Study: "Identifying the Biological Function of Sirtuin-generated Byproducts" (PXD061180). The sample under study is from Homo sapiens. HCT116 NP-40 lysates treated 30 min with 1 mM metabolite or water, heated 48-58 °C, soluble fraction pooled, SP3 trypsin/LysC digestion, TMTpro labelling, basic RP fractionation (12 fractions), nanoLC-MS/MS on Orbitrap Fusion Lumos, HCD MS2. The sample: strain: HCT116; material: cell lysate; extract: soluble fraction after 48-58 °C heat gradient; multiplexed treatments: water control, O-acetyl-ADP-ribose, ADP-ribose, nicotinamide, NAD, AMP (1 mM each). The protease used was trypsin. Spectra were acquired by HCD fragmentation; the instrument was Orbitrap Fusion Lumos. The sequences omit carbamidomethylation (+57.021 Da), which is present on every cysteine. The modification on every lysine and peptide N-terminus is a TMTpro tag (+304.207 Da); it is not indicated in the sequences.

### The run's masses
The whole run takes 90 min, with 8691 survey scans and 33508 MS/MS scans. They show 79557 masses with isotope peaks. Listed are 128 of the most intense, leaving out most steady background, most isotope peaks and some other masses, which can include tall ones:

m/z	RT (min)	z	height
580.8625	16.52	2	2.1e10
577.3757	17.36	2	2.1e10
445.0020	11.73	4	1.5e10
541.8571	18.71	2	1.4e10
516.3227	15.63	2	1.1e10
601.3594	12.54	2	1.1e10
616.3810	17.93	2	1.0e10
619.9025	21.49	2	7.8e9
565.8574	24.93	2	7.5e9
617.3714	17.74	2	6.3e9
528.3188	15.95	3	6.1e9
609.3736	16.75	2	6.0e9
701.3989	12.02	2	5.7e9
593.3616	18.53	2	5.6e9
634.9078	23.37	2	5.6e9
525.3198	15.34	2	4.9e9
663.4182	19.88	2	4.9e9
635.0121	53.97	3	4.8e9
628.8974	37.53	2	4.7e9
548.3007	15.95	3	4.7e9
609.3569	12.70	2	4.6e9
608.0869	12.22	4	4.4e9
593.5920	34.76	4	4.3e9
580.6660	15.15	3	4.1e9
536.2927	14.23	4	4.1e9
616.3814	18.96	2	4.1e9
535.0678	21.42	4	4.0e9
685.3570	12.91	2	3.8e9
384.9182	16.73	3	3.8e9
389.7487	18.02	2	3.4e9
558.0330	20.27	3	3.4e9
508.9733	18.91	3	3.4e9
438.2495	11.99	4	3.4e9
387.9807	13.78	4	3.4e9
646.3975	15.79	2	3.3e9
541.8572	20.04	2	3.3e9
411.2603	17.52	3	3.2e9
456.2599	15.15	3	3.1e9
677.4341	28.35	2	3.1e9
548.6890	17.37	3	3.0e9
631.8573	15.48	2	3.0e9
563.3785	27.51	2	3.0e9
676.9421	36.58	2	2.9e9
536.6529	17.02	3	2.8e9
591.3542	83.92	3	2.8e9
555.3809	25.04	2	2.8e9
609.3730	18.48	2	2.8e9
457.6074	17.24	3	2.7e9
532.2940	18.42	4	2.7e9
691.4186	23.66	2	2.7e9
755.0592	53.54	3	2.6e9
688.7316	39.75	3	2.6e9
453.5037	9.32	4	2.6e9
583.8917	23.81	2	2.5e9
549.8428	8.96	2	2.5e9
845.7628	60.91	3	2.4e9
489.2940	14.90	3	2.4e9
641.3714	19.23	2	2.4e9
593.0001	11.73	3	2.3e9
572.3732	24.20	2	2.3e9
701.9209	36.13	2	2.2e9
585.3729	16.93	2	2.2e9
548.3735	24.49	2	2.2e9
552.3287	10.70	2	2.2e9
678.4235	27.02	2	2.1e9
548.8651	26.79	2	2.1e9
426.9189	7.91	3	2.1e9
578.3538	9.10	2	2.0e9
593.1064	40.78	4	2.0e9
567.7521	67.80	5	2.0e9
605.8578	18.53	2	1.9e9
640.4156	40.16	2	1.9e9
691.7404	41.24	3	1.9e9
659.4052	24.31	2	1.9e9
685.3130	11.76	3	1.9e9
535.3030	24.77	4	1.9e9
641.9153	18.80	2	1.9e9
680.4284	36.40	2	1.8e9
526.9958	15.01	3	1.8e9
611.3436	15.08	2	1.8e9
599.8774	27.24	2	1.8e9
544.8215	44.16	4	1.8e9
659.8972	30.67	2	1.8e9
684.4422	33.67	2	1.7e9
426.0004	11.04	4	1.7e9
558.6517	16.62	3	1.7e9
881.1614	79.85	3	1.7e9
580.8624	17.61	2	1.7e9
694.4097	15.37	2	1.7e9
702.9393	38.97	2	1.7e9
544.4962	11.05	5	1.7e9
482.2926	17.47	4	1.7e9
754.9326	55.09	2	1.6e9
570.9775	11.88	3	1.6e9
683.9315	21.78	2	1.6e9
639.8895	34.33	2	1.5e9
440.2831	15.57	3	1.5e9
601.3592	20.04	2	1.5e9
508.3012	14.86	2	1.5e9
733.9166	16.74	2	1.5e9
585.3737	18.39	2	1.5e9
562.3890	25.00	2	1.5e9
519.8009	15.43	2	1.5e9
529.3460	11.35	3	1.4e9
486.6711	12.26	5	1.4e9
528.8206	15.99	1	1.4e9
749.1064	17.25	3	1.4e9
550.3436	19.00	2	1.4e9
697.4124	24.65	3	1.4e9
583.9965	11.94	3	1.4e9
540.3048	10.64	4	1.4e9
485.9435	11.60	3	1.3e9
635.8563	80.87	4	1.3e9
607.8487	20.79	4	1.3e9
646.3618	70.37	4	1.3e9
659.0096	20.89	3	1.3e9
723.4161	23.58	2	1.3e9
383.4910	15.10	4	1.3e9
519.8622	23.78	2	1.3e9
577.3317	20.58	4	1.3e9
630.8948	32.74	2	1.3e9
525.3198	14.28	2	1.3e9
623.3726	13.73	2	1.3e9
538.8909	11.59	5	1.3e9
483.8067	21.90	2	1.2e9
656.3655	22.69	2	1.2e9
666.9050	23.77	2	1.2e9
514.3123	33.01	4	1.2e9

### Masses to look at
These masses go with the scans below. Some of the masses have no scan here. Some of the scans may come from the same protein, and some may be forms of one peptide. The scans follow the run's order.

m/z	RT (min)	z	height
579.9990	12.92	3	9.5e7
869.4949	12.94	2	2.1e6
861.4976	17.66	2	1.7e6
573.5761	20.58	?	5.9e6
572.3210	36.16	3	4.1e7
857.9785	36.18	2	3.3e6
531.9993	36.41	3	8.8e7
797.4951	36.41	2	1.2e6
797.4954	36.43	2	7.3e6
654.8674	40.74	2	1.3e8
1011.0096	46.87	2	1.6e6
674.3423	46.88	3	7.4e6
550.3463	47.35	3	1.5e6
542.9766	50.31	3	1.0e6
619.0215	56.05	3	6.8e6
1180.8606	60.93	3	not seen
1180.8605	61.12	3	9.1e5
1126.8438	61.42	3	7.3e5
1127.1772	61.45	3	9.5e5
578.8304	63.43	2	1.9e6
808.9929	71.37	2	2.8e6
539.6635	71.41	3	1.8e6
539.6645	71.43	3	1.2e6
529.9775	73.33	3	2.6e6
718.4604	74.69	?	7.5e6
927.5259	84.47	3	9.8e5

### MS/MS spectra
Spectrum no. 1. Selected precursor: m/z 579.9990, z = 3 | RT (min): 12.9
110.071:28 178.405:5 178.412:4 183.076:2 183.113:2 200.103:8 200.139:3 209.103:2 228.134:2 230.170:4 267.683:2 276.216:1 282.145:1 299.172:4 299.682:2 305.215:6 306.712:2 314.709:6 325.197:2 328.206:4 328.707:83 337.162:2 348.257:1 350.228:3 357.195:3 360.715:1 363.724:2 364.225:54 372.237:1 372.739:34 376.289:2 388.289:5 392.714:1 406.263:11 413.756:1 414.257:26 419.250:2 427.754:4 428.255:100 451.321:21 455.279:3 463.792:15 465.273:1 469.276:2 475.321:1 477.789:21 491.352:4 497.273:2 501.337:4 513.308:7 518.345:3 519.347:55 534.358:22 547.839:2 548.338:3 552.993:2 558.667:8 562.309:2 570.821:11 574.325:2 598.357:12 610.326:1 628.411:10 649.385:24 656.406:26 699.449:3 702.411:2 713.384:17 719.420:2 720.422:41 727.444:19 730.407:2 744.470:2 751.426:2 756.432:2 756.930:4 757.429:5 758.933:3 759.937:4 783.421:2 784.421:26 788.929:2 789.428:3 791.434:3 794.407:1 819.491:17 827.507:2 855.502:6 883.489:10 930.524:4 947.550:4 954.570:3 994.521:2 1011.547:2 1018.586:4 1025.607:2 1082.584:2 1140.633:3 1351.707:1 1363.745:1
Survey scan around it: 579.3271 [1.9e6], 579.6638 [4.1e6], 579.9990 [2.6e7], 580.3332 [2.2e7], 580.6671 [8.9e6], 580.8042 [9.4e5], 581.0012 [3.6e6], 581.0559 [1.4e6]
Interpretation: TLHAQVADM(+15.99)K (confidence 0.99)
Source protein: Myosin-9 (MYH9, P35579)
What each peak is: y1 451.321; y2 598.357; y2++ 299.682; y3 713.384; y3++ 357.195; y4 784.421; y4++ 392.714; y5 883.489; y6 1011.547; y7 1082.584; y8++ 610.326; b1 406.263; b2 519.347; b3 656.406; b3++ 328.707; b4 727.444; b4++ 364.225; b5 855.502; b5++ 428.255; b6 954.570; b6++ 477.789; b7 1025.607; b7++ 513.308; b8 1140.633; b8++ 570.821; y2-CH4SO 534.358; y2-CH4SO++ 267.683; y3-CH4SO 649.385; y3-CH4SO++ 325.197; y4-CH4SO 720.422; y4-CH4SO++ 360.715; y5-CH4SO 819.491; y6-CH4SO 947.550; y6-NH3 994.521; y6-H2O++ 497.273; y7-CH4SO 1018.586; b2-H2O 501.337; b5-H2O++ 419.250; b6-NH3++ 469.276; b8-NH3++ 562.309; a2 491.352; a3 628.411; a4 699.449; a5 827.507; parent-CH4SO+++ 558.667; parent-NH3+++ 574.325; internal AQ 200.103; internal QV-CO 200.139; internal HA 209.103; internal QV 228.134; internal AQV 299.172; internal HAQ 337.162; H immonium 110.071; tag ion 305.215

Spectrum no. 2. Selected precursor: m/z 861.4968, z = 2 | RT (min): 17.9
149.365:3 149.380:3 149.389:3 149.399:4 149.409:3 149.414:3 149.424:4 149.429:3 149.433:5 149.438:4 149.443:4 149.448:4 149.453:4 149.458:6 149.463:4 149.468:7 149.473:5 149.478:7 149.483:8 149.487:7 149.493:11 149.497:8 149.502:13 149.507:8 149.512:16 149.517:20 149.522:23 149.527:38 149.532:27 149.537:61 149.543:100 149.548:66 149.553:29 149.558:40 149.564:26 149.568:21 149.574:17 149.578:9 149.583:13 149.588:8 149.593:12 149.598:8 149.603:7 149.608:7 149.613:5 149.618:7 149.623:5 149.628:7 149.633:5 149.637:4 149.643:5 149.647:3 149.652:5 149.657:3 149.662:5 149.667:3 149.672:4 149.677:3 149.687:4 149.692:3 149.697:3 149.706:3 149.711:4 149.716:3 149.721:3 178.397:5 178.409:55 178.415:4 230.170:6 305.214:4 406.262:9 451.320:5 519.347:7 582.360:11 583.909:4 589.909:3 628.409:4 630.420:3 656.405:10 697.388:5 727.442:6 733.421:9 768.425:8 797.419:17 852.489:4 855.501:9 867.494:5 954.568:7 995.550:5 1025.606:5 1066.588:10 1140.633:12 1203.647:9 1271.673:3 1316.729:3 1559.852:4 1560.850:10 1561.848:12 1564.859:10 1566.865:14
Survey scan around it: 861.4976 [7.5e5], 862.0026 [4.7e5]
Against scan 1, this peptide measures about 16.00 Da lighter. Shared peaks include that scan's b2, b3, b4, b5, b6, b7, b8 and y1. Shifted by that mass: scan 1's y2 to 582.360, y3 to 697.388, y4 to 768.425, y5 to 867.494, y6 to 995.550.
Interpretation: TLHAQVADMK (confidence 0.90)
Source protein: Myosin-9 (MYH9, P35579)
What each peak is: y1 451.320; y2 582.360; y3 697.388; y4 768.425; y5 867.494; y6 995.550; y7 1066.588; y8 1203.647; y9 1316.729; b1 406.262; b2 519.347; b3 656.405; b4 727.442; b5 855.501; b6 954.568; b7 1025.606; b8 1140.633; b9 1271.673; a3 628.409; parent-H2O++ 852.489; tag ion 305.214

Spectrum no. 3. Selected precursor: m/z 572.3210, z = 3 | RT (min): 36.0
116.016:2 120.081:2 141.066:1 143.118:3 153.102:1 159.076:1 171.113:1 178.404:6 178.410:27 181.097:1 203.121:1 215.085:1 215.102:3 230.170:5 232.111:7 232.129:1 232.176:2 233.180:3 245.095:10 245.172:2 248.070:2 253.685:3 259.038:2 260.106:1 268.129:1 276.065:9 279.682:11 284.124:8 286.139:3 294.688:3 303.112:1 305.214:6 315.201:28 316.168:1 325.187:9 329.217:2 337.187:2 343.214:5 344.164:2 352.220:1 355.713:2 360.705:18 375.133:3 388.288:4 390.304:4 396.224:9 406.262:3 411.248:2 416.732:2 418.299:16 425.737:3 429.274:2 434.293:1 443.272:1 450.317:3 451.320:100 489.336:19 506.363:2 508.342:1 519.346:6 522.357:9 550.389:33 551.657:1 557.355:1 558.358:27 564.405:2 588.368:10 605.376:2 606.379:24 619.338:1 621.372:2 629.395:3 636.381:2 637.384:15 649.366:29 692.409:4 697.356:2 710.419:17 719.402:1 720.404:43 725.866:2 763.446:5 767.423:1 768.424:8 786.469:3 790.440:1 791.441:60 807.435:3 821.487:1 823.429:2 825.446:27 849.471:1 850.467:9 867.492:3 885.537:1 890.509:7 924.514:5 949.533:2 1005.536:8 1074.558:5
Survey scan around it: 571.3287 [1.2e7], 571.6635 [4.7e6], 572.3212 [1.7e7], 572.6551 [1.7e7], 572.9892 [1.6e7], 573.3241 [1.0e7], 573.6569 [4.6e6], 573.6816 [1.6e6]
Interpretation: IACAAVDCVK (confidence 0.99)
Source protein: Protein disulfide-isomerase A5 (PDIA5, Q14554)
What each peak is: y1 451.320; y2 550.389; y3 710.419; y3++ 355.713; y4 825.446; y5 924.514; b1 418.299; b2 489.336; b3 649.366; b4 720.404; b5 791.441; b6 890.509; b7 1005.536; y1-NH3 434.293; y3-H2O 692.409; y4-H2O 807.435; a1 390.304; a3 621.372; a5 763.446; internal AV-CO 143.118; internal AV 171.113; internal VD 215.102; internal CV-CO 232.111; internal DC-CO 248.070; internal CV 260.106; internal DC 276.065; internal AVD 286.139; internal ACA 303.112; internal VDC 375.133; tag ion 305.214
Likely also present: TISPM(+15.99)VMDAK/3 at m/z 572.99, with b2 519.346; y2 522.357; b3 606.379; y3 637.384; y4 768.424; b5 850.467; y5 867.492; b6 949.533

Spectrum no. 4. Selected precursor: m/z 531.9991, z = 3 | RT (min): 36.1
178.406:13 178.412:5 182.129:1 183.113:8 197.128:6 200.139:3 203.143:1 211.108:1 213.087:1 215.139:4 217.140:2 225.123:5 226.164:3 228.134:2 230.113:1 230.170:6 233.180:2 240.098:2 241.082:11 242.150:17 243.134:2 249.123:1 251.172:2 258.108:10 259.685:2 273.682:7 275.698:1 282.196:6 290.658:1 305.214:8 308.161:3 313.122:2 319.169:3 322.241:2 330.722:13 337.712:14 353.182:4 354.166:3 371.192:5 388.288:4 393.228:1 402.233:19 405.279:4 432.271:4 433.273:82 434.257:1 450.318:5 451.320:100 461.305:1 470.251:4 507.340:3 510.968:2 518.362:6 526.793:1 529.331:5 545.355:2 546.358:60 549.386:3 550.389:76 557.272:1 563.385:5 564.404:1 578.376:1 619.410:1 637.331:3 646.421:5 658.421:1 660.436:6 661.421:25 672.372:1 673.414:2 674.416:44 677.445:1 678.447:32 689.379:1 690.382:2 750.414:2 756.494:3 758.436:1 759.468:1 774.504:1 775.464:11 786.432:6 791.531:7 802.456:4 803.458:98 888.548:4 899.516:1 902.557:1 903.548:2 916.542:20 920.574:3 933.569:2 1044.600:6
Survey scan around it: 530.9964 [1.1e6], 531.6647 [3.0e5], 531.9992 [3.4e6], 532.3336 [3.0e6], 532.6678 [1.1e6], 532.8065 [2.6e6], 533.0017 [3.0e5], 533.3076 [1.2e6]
Interpretation: QLQELQVK (confidence 0.99)
Source protein: Myosin-9 (MYH9, P35579)
What each peak is: y1 451.320; y1++ 226.164; y2 550.389; y2++ 275.698; y3 678.447; y4 791.531; y5 920.574; b1 433.273; b2 546.358; b3 674.416; b4 803.458; b5 916.542; b6 1044.600; y3-H2O 660.436; y3-NH3 661.421; y4-NH3 774.504; y5-H2O 902.557; y5-NH3 903.548; b2-NH3 529.331; b4-NH3 786.432; b5-NH3 899.516; a1 405.279; a2 518.362; a3 646.421; a4 775.464; a5 888.548; internal QV-CO 200.139; internal EL-CO 215.139; internal EL-H2O 225.123; internal QV 228.134; internal QE-CO 230.113; internal QE-H2O 240.098; internal LQ 242.150; internal EL 243.134; internal QE 258.108; internal LQE-H2O 353.182; internal LQE 371.192; tag ion 305.214

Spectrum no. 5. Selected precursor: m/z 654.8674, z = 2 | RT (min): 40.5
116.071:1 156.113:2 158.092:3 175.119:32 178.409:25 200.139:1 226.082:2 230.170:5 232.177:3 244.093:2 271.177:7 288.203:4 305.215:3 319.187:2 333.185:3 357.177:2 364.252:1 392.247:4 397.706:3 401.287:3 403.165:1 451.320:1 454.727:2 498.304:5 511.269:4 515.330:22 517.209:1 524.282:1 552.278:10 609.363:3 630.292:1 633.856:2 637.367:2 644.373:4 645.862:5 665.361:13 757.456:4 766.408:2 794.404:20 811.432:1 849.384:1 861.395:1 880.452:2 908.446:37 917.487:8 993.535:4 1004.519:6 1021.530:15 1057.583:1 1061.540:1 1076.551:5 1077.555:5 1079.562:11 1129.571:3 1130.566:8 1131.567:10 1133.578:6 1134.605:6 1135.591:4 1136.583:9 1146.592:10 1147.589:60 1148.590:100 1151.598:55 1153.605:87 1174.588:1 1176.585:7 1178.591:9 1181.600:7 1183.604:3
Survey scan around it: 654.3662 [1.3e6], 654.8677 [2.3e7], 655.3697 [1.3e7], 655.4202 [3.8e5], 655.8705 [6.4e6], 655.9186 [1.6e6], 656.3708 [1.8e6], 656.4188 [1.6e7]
Interpretation: SCIENILR (confidence 0.99)
Source protein: Inositol-3-phosphate synthase 1 (ISYNA1, Q9NPH2)
What each peak is: y1 175.119; y2 288.203; y3 401.287; y4 515.330; y5 644.373; y6 757.456; y7 917.487; b1 392.247; b2 552.278; b3 665.361; b4 794.404; b5 908.446; b6 1021.530; b7 1134.605; y1-NH3 158.092; y2-NH3 271.177; y4-NH3 498.304; a1 364.252; a2 524.282; a3 637.367; a4 766.408; a5 880.452; a6 993.535; parent-H2O++ 645.862; internal IEN 357.177; internal CIE 403.165; internal CIEN 517.209; tag ion 305.215

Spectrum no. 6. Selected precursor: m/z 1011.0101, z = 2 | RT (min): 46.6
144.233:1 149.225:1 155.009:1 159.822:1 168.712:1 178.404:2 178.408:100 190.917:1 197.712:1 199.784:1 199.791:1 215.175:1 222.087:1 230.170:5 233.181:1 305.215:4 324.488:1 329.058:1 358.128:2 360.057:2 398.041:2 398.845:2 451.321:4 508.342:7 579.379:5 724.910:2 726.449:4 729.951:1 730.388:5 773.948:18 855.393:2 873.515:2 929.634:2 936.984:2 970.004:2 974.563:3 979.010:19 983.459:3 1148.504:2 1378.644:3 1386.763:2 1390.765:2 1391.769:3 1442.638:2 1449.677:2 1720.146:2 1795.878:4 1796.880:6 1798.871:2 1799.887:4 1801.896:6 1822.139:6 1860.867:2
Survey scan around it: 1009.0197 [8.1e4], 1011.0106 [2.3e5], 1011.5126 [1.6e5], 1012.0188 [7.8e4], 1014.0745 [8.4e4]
Interpretation: SM(+15.99)CGYQTFFAGK (confidence 0.90)
Source protein: N-acetylglucosamine-6-sulfatase (GNS, P15586)
What each peak is: y1 451.321; y2 508.342; y3 579.379; y4 726.449; y5 873.515; y6 974.563; b7 1148.504; b9 1442.638; b6-CH4SO 983.459; b9-CH4SO 1378.644; b10-CH4SO 1449.677; parent-CH4SO++ 979.010; tag ion 305.215

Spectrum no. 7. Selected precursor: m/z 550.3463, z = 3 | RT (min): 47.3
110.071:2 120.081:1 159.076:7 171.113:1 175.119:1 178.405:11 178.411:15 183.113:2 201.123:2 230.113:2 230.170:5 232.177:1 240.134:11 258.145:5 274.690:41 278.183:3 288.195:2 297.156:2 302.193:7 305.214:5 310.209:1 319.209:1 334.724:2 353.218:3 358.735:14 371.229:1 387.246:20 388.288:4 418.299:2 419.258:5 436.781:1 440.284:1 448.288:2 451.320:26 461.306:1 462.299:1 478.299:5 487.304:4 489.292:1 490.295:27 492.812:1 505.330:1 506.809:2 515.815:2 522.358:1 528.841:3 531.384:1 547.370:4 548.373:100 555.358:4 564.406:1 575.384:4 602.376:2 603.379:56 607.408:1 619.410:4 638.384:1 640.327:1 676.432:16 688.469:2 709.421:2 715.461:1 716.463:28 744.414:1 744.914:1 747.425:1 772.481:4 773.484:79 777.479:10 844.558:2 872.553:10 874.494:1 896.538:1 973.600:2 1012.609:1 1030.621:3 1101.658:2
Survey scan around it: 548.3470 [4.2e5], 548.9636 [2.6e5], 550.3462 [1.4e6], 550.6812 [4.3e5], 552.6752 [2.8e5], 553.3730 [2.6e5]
Interpretation: NALLGVTGAPK (confidence 0.99)
Source protein: Deubiquitinating protein VCPIP1 (VCPIP1, Q96JH7)
What each peak is: y1 451.320; y2 548.373; y2++ 274.690; y3 619.410; y3++ 310.209; y4 676.432; y5 777.479; b1 419.258; b2 490.295; b3 603.379; b4 716.463; b5 773.484; b6 872.553; b7 973.600; b8 1030.621; b9 1101.658; b8-H2O 1012.609; a2 462.299; a3 575.384; a4 688.469; a6 844.558; internal TG 159.076; internal LG 171.113; internal VT-H2O 183.113; internal VT 201.123; internal TGA 230.113; internal GVT-H2O 240.134; internal GVT 258.145; internal LGVT 371.229; tag ion 305.214

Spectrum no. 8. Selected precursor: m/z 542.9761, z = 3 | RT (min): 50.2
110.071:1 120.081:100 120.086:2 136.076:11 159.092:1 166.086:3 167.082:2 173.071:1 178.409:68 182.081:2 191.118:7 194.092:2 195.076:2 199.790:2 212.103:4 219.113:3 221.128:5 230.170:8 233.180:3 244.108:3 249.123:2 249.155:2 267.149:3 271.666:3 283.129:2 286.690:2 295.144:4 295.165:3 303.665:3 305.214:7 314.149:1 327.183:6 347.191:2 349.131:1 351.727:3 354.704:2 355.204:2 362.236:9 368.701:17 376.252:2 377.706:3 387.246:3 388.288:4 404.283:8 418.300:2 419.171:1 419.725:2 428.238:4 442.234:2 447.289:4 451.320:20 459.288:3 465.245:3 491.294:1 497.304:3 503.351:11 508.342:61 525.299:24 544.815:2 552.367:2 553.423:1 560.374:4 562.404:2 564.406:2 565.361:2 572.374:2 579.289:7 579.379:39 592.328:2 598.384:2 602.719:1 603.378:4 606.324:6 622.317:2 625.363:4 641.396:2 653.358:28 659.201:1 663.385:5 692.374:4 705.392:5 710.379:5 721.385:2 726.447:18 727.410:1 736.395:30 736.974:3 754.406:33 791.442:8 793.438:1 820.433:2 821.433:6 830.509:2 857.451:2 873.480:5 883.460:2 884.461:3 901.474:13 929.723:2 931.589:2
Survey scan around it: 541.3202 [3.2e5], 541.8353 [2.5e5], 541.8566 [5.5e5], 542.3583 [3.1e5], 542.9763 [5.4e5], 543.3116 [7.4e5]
Compared with scan 6, the neutral mass is about 394.10 Da lighter. The peaks in common include that scan's y1, y2, y3 and y4. Moved by the same mass: scan 6's b7 to 754.406 (b4 here).
Interpretation: GYQTFFAGK (confidence 0.99)
Source protein: N-acetylglucosamine-6-sulfatase (GNS, P15586)
What each peak is: y1 451.320; y2 508.342; y3 579.379; y4 726.447; b1 362.236; b2 525.299; b3 653.358; b4 754.406; b5 901.474; b4-H2O 736.395; b5-H2O 883.460; a2 497.304; a3 625.363; a5 873.480; internal FA-CO 191.118; internal FA 219.113; internal TF-CO 221.128; internal TF 249.123; internal FF-CO 267.149; internal FF 295.144; F immonium 120.081; Y immonium 136.076; tag ion 305.214

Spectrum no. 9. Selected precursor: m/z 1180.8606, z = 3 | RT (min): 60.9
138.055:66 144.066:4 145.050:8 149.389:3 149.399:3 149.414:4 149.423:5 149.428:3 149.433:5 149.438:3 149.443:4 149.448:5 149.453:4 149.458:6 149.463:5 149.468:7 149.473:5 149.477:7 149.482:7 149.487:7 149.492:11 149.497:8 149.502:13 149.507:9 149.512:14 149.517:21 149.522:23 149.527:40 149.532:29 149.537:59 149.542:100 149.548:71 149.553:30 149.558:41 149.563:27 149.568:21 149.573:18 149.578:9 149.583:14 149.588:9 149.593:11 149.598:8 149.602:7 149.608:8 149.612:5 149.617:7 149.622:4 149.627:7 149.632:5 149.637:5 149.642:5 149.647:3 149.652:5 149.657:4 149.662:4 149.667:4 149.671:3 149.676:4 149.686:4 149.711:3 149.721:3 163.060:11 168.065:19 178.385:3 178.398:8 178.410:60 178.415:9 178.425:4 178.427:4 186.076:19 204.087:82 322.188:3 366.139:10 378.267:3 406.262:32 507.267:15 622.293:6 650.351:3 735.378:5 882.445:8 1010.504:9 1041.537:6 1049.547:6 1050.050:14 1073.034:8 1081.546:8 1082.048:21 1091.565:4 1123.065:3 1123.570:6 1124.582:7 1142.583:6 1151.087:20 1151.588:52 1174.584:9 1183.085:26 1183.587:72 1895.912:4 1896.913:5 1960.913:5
Interpretation: TPM(+15.99)TN(+1378.48)SSIQFLDNAFR (confidence 0.90)
Source protein: N-acetylglucosamine-6-sulfatase (GNS, P15586)
What each peak is: y2 322.188; y4 507.267; y5 622.293; y6 735.378; y7 882.445; y8 1010.504; b1 406.262; b3 650.351; a1 378.267; oxonium HexNAc fragment 138.055; oxonium HexNAc fragment 144.066; oxonium HexNAc-2H2O 168.065; oxonium HexNAc-H2O 186.076; oxonium HexNAc 204.087; oxonium HexHexNAc 366.139; Y0++ 1081.546; Y1++ 1183.085; Y1++ M+1 1183.587

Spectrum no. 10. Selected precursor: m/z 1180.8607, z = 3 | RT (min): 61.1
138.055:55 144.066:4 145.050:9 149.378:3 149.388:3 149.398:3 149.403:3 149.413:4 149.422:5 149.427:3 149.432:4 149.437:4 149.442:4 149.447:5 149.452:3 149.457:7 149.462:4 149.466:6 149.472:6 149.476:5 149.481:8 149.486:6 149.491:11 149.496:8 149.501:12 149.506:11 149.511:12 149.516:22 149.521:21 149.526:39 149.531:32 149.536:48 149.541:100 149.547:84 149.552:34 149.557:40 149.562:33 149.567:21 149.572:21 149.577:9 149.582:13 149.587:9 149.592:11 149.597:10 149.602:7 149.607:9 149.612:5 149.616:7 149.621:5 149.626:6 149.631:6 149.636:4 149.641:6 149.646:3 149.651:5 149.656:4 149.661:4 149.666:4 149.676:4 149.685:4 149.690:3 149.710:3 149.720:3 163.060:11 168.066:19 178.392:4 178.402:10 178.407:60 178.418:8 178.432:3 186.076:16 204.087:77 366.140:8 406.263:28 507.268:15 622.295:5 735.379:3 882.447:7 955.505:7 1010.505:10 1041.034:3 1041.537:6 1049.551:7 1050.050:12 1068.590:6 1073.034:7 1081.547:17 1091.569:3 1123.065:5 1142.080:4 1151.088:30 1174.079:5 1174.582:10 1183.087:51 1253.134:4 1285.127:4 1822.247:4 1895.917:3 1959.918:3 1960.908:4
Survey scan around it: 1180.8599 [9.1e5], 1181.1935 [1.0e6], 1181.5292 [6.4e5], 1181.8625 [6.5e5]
Interpretation: TPM(+15.99)TN(+1378.48)SSIQFLDNAFR (confidence 0.90)
Source protein: N-acetylglucosamine-6-sulfatase (GNS, P15586)
What each peak is: y4 507.268; y5 622.295; y6 735.379; y7 882.447; y8 1010.505; b1 406.263; oxonium HexNAc fragment 138.055; oxonium HexNAc fragment 144.066; oxonium HexNAc-2H2O 168.066; oxonium HexNAc-H2O 186.076; oxonium HexNAc 204.087; oxonium HexHexNAc 366.140; Y0++ 1081.547; Y1++ 1183.087

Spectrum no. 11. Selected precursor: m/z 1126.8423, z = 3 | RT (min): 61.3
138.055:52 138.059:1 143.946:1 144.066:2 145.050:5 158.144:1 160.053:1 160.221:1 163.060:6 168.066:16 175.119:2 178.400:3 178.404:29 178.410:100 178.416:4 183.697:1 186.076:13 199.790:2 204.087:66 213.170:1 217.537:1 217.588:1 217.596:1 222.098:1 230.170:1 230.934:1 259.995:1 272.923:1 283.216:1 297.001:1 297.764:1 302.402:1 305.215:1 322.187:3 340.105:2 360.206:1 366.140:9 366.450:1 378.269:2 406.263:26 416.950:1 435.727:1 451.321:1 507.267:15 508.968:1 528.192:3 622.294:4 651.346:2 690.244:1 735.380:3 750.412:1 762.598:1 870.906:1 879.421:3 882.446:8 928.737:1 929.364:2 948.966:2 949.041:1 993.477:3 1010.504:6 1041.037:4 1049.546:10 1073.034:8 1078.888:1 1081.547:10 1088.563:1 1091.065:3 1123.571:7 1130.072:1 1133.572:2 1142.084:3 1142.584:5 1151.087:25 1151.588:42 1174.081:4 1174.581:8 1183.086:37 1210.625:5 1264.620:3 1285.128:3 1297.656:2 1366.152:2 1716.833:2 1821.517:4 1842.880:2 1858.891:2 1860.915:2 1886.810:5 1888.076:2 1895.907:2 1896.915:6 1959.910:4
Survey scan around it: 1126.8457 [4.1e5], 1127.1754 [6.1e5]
Interpretation: TPM(+15.99)TN(+1216.42)SSIQFLDNAFR (confidence 0.90)
Source protein: N-acetylglucosamine-6-sulfatase (GNS, P15586)
What each peak is: y1 175.119; y2 322.187; y4 507.267; y5 622.294; y6 735.380; y7 882.446; y8 1010.504; y10 1210.625; y11 1297.656; b1 406.263; y8-NH3 993.477; a1 378.269; oxonium HexNAc fragment 138.055; oxonium HexNAc fragment 144.066; oxonium HexNAc-2H2O 168.066; oxonium HexNAc-H2O 186.076; oxonium HexNAc 204.087; oxonium HexHexNAc 366.140; oxonium Hex2HexNAc 528.192; Y0++ 1081.547; Y1++ 1183.086; tag ion 305.215

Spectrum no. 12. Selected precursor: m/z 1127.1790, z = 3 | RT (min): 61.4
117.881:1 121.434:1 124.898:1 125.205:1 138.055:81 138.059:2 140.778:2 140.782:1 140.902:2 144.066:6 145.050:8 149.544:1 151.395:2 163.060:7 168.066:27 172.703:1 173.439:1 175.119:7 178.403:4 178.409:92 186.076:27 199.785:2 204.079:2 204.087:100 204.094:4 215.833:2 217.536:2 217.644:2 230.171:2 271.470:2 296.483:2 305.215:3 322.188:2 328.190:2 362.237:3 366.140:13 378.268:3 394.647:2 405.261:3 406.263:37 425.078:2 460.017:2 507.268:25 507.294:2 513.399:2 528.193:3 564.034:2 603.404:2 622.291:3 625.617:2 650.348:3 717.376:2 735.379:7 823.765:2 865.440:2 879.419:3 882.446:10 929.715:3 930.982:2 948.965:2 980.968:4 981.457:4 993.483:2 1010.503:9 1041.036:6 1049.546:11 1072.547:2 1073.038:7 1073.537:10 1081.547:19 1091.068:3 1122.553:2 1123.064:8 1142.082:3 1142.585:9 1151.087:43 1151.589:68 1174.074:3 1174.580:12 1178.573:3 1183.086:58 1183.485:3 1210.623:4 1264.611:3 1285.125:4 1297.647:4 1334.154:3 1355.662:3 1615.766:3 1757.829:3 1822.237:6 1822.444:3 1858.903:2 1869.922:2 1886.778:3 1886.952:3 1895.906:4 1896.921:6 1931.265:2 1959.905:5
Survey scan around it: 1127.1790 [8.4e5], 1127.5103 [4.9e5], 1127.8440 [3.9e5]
Interpretation: TPM(+15.99)TN(+1216.42)SSIQFLDNAFR via the M+1 peak (confidence 0.90)
Source protein: N-acetylglucosamine-6-sulfatase (GNS, P15586)
What each peak is: y1 175.119; y2 322.188; y4 507.268; y5 622.291; y6 735.379; y7 882.446; y8 1010.503; y10 1210.623; y11 1297.647; b1 406.263; b3 650.348; b5 865.440; y8-NH3 993.483; a1 378.268; oxonium HexNAc fragment 138.055; oxonium HexNAc fragment 144.066; oxonium HexNAc-2H2O 168.066; oxonium HexNAc-H2O 186.076; oxonium HexNAc 204.087; oxonium HexHexNAc 366.140; oxonium Hex2HexNAc 528.193; Y0++ 1081.547; Y1++ 1183.086; tag ion 305.215

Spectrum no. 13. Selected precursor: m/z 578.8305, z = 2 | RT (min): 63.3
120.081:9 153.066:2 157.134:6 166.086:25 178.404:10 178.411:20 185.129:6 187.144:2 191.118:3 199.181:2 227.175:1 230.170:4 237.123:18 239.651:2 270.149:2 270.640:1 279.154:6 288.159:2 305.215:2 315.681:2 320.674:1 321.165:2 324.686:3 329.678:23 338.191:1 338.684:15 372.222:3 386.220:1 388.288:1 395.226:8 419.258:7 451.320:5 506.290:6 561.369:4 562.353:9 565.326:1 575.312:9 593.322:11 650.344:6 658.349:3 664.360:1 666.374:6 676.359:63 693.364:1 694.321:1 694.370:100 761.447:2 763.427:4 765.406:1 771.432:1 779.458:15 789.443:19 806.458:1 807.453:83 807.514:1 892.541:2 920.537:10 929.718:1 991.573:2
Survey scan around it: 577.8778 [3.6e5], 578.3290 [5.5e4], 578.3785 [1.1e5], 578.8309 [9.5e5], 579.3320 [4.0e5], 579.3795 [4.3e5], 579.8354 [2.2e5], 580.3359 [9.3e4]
Interpretation: NSSTIIAF (confidence 0.99)
Source protein: Aspartyl aminopeptidase (DNPEP, Q9ULA0)
What each peak is: y1 166.086; y2 237.123; b1 419.258; b2 506.290; b3 593.322; b4 694.370; b5 807.453; b6 920.537; b7 991.573; b3-H2O 575.312; b4-H2O 676.359; b5-H2O 789.443; a3 565.326; a4 666.374; a5 779.458; a6 892.541; internal IA-CO 157.134; internal IA 185.129; internal II-CO 199.181; internal II 227.175; F immonium 120.081; tag ion 305.215

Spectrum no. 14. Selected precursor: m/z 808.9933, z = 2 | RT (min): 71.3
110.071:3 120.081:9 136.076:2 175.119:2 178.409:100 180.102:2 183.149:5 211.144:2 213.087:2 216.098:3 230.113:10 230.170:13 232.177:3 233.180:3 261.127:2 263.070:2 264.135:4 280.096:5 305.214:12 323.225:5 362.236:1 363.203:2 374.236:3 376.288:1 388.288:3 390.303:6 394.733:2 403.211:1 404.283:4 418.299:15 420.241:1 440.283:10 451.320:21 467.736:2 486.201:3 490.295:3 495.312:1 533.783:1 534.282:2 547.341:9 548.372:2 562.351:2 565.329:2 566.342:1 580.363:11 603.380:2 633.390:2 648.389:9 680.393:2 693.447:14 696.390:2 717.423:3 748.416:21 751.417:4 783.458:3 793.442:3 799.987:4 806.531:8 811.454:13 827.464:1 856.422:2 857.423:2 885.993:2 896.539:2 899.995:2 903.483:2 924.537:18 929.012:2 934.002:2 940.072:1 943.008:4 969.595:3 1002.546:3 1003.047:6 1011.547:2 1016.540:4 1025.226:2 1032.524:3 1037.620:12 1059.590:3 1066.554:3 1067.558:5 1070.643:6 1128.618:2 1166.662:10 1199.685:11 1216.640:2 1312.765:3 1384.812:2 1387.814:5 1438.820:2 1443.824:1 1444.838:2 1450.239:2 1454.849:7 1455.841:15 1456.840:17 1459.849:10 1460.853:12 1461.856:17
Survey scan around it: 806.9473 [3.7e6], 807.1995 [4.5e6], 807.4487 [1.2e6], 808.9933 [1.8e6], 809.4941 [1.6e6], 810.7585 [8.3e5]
Interpretation: IETYLLEK (confidence 0.99)
Source protein: Myosin-9 (MYH9, P35579) (or a close relative)
What each peak is: y1 451.320; y2 580.363; y3 693.447; y4 806.531; y5 969.595; y6 1070.643; y7 1199.685; b1 418.299; b2 547.341; b3 648.389; b4 811.454; b5 924.537; b6 1037.620; b7 1166.662; y2-H2O 562.351; b4-H2O 793.442; a1 390.303; a4 783.458; a5 896.539; parent-H2O++ 799.987; Y immonium 136.076; tag ion 305.214

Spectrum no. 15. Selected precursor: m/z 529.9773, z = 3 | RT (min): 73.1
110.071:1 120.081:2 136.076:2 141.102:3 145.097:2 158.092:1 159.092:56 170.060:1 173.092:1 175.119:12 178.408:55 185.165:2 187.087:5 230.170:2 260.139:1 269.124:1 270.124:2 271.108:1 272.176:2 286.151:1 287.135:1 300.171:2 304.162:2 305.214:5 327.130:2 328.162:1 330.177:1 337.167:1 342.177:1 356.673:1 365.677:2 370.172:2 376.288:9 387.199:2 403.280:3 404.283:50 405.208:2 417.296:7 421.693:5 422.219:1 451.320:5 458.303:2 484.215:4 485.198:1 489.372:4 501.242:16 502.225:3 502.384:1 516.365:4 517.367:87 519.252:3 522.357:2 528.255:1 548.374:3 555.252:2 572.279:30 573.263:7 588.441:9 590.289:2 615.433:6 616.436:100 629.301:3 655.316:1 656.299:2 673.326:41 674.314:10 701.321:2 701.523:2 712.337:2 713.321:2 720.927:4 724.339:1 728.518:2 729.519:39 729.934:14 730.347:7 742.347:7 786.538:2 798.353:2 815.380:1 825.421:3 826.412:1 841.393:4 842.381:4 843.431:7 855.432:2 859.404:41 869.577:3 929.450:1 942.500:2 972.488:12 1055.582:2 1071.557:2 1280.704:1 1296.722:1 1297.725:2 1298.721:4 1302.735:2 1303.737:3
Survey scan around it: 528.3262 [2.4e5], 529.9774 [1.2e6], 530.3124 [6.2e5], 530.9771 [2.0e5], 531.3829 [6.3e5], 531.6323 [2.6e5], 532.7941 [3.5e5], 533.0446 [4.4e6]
Interpretation: none found

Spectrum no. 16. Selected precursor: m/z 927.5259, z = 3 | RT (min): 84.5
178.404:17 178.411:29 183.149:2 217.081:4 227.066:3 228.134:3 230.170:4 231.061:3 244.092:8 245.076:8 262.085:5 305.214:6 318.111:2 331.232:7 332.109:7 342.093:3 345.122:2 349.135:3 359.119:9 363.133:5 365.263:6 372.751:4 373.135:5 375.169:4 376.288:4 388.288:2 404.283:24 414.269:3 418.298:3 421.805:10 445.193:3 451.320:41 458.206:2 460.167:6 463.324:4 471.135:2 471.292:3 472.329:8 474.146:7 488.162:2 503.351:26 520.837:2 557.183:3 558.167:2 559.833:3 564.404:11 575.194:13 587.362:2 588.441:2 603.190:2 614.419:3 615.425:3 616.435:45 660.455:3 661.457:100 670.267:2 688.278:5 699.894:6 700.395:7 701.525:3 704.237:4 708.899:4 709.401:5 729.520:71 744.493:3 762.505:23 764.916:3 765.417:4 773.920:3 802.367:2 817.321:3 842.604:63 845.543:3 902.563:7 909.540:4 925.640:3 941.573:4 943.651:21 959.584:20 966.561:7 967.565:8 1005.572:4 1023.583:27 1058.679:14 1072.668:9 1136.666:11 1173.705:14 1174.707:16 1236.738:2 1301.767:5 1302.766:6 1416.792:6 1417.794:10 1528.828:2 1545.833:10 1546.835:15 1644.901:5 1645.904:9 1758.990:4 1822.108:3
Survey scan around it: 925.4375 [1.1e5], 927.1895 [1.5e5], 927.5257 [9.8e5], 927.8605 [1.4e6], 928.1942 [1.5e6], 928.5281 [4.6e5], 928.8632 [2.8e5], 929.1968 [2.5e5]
Interpretation: VVLLLTDDQDEVLGGM(+15.99)TPLK (confidence 0.99)
Source protein: N-acetylglucosamine-6-sulfatase (GNS, P15586)
What each peak is: y1 451.320; y2 564.404; y3 661.457; y3++ 331.232; y4 762.505; y5 909.540; y6 966.561; y7 1023.583; y8 1136.666; b1 404.283; b2 503.351; b3 616.435; b4 729.520; b5 842.604; b6 943.651; b7 1058.679; b8 1173.705; b9 1301.767; b10 1416.792; b11 1545.833; b12 1644.901; y4-H2O 744.493; y4-H2O++ 372.751; y5-CH4SO 845.543; y6-CH4SO 902.563; y7-CH4SO 959.584; y7-H2O 1005.572; y8-CH4SO 1072.668; y8-H2O++ 559.833; b6-H2O 925.640; a1 376.288; a3 588.441; a4 701.525; internal TD 217.081; internal DE-H2O 227.066; internal LGG 228.134; internal DD 231.061; internal DQ 244.092; internal DE 245.076; internal GGM(+15.99) 262.085; internal TDD 332.109; internal DDQ 359.119; internal GGM(+15.99)T 363.133; internal QDE 373.135; internal LGGM(+15.99) 375.169; internal LTDD 445.193; internal TDDQ 460.167; internal DDQD 474.146; internal DQDE 488.162; tag ion 305.214; y6 M+1 967.565; b8 M+1 1174.707; b9 M+1 1302.766; b11 M+1 1546.835; b12 M+1 1645.904

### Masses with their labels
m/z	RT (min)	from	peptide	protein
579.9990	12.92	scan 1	TLHAQVADM(+15.99)K	MYH9
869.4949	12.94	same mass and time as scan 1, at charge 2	TLHAQVADM(+15.99)K	MYH9
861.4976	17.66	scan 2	TLHAQVADMK	MYH9
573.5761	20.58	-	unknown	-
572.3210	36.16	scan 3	IACAAVDCVK	PDIA5
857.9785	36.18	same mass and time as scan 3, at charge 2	IACAAVDCVK	PDIA5
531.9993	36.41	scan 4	QLQELQVK	MYH9
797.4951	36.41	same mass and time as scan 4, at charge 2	QLQELQVK	MYH9
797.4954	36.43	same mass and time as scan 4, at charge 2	QLQELQVK	MYH9
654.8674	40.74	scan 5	SCIENILR	ISYNA1
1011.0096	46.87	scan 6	SM(+15.99)CGYQTFFAGK	GNS
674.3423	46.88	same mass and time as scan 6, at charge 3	SM(+15.99)CGYQTFFAGK	GNS
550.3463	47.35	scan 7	NALLGVTGAPK	VCPIP1
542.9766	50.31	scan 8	GYQTFFAGK	GNS
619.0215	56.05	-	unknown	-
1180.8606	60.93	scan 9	TPM(+15.99)TN(+1378.48)SSIQFLDNAFR	GNS
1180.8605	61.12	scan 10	TPM(+15.99)TN(+1378.48)SSIQFLDNAFR	GNS
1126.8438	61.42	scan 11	TPM(+15.99)TN(+1216.42)SSIQFLDNAFR	GNS
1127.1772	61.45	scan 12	TPM(+15.99)TN(+1216.42)SSIQFLDNAFR via the M+1 peak	GNS
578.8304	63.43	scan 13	NSSTIIAF	DNPEP
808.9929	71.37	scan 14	IETYLLEK	MYH9 (or a close relative)
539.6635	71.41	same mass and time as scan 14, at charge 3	IETYLLEK	MYH9 (or a close relative)
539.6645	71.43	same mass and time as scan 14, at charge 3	IETYLLEK	MYH9 (or a close relative)
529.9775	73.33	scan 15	unknown	-
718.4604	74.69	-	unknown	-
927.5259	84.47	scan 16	VVLLLTDDQDEVLGGM(+15.99)TPLK	GNS

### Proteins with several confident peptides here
- Scans 1, 2, 4 and 14: 3 peptides of Myosin-9 (MYH9, P35579). These scans cover residues 254-261, 1253-1260 and 1361-1370 of its 1960 residues. 1 of the peptides could also come from a close relative.
- Scans 6, 8, 9, 10, 11, 12 and 16: 4 peptides of N-acetylglucosamine-6-sulfatase (GNS, P15586). These scans cover residues 49-68, 138-149 and 275-290 of its 552 residues.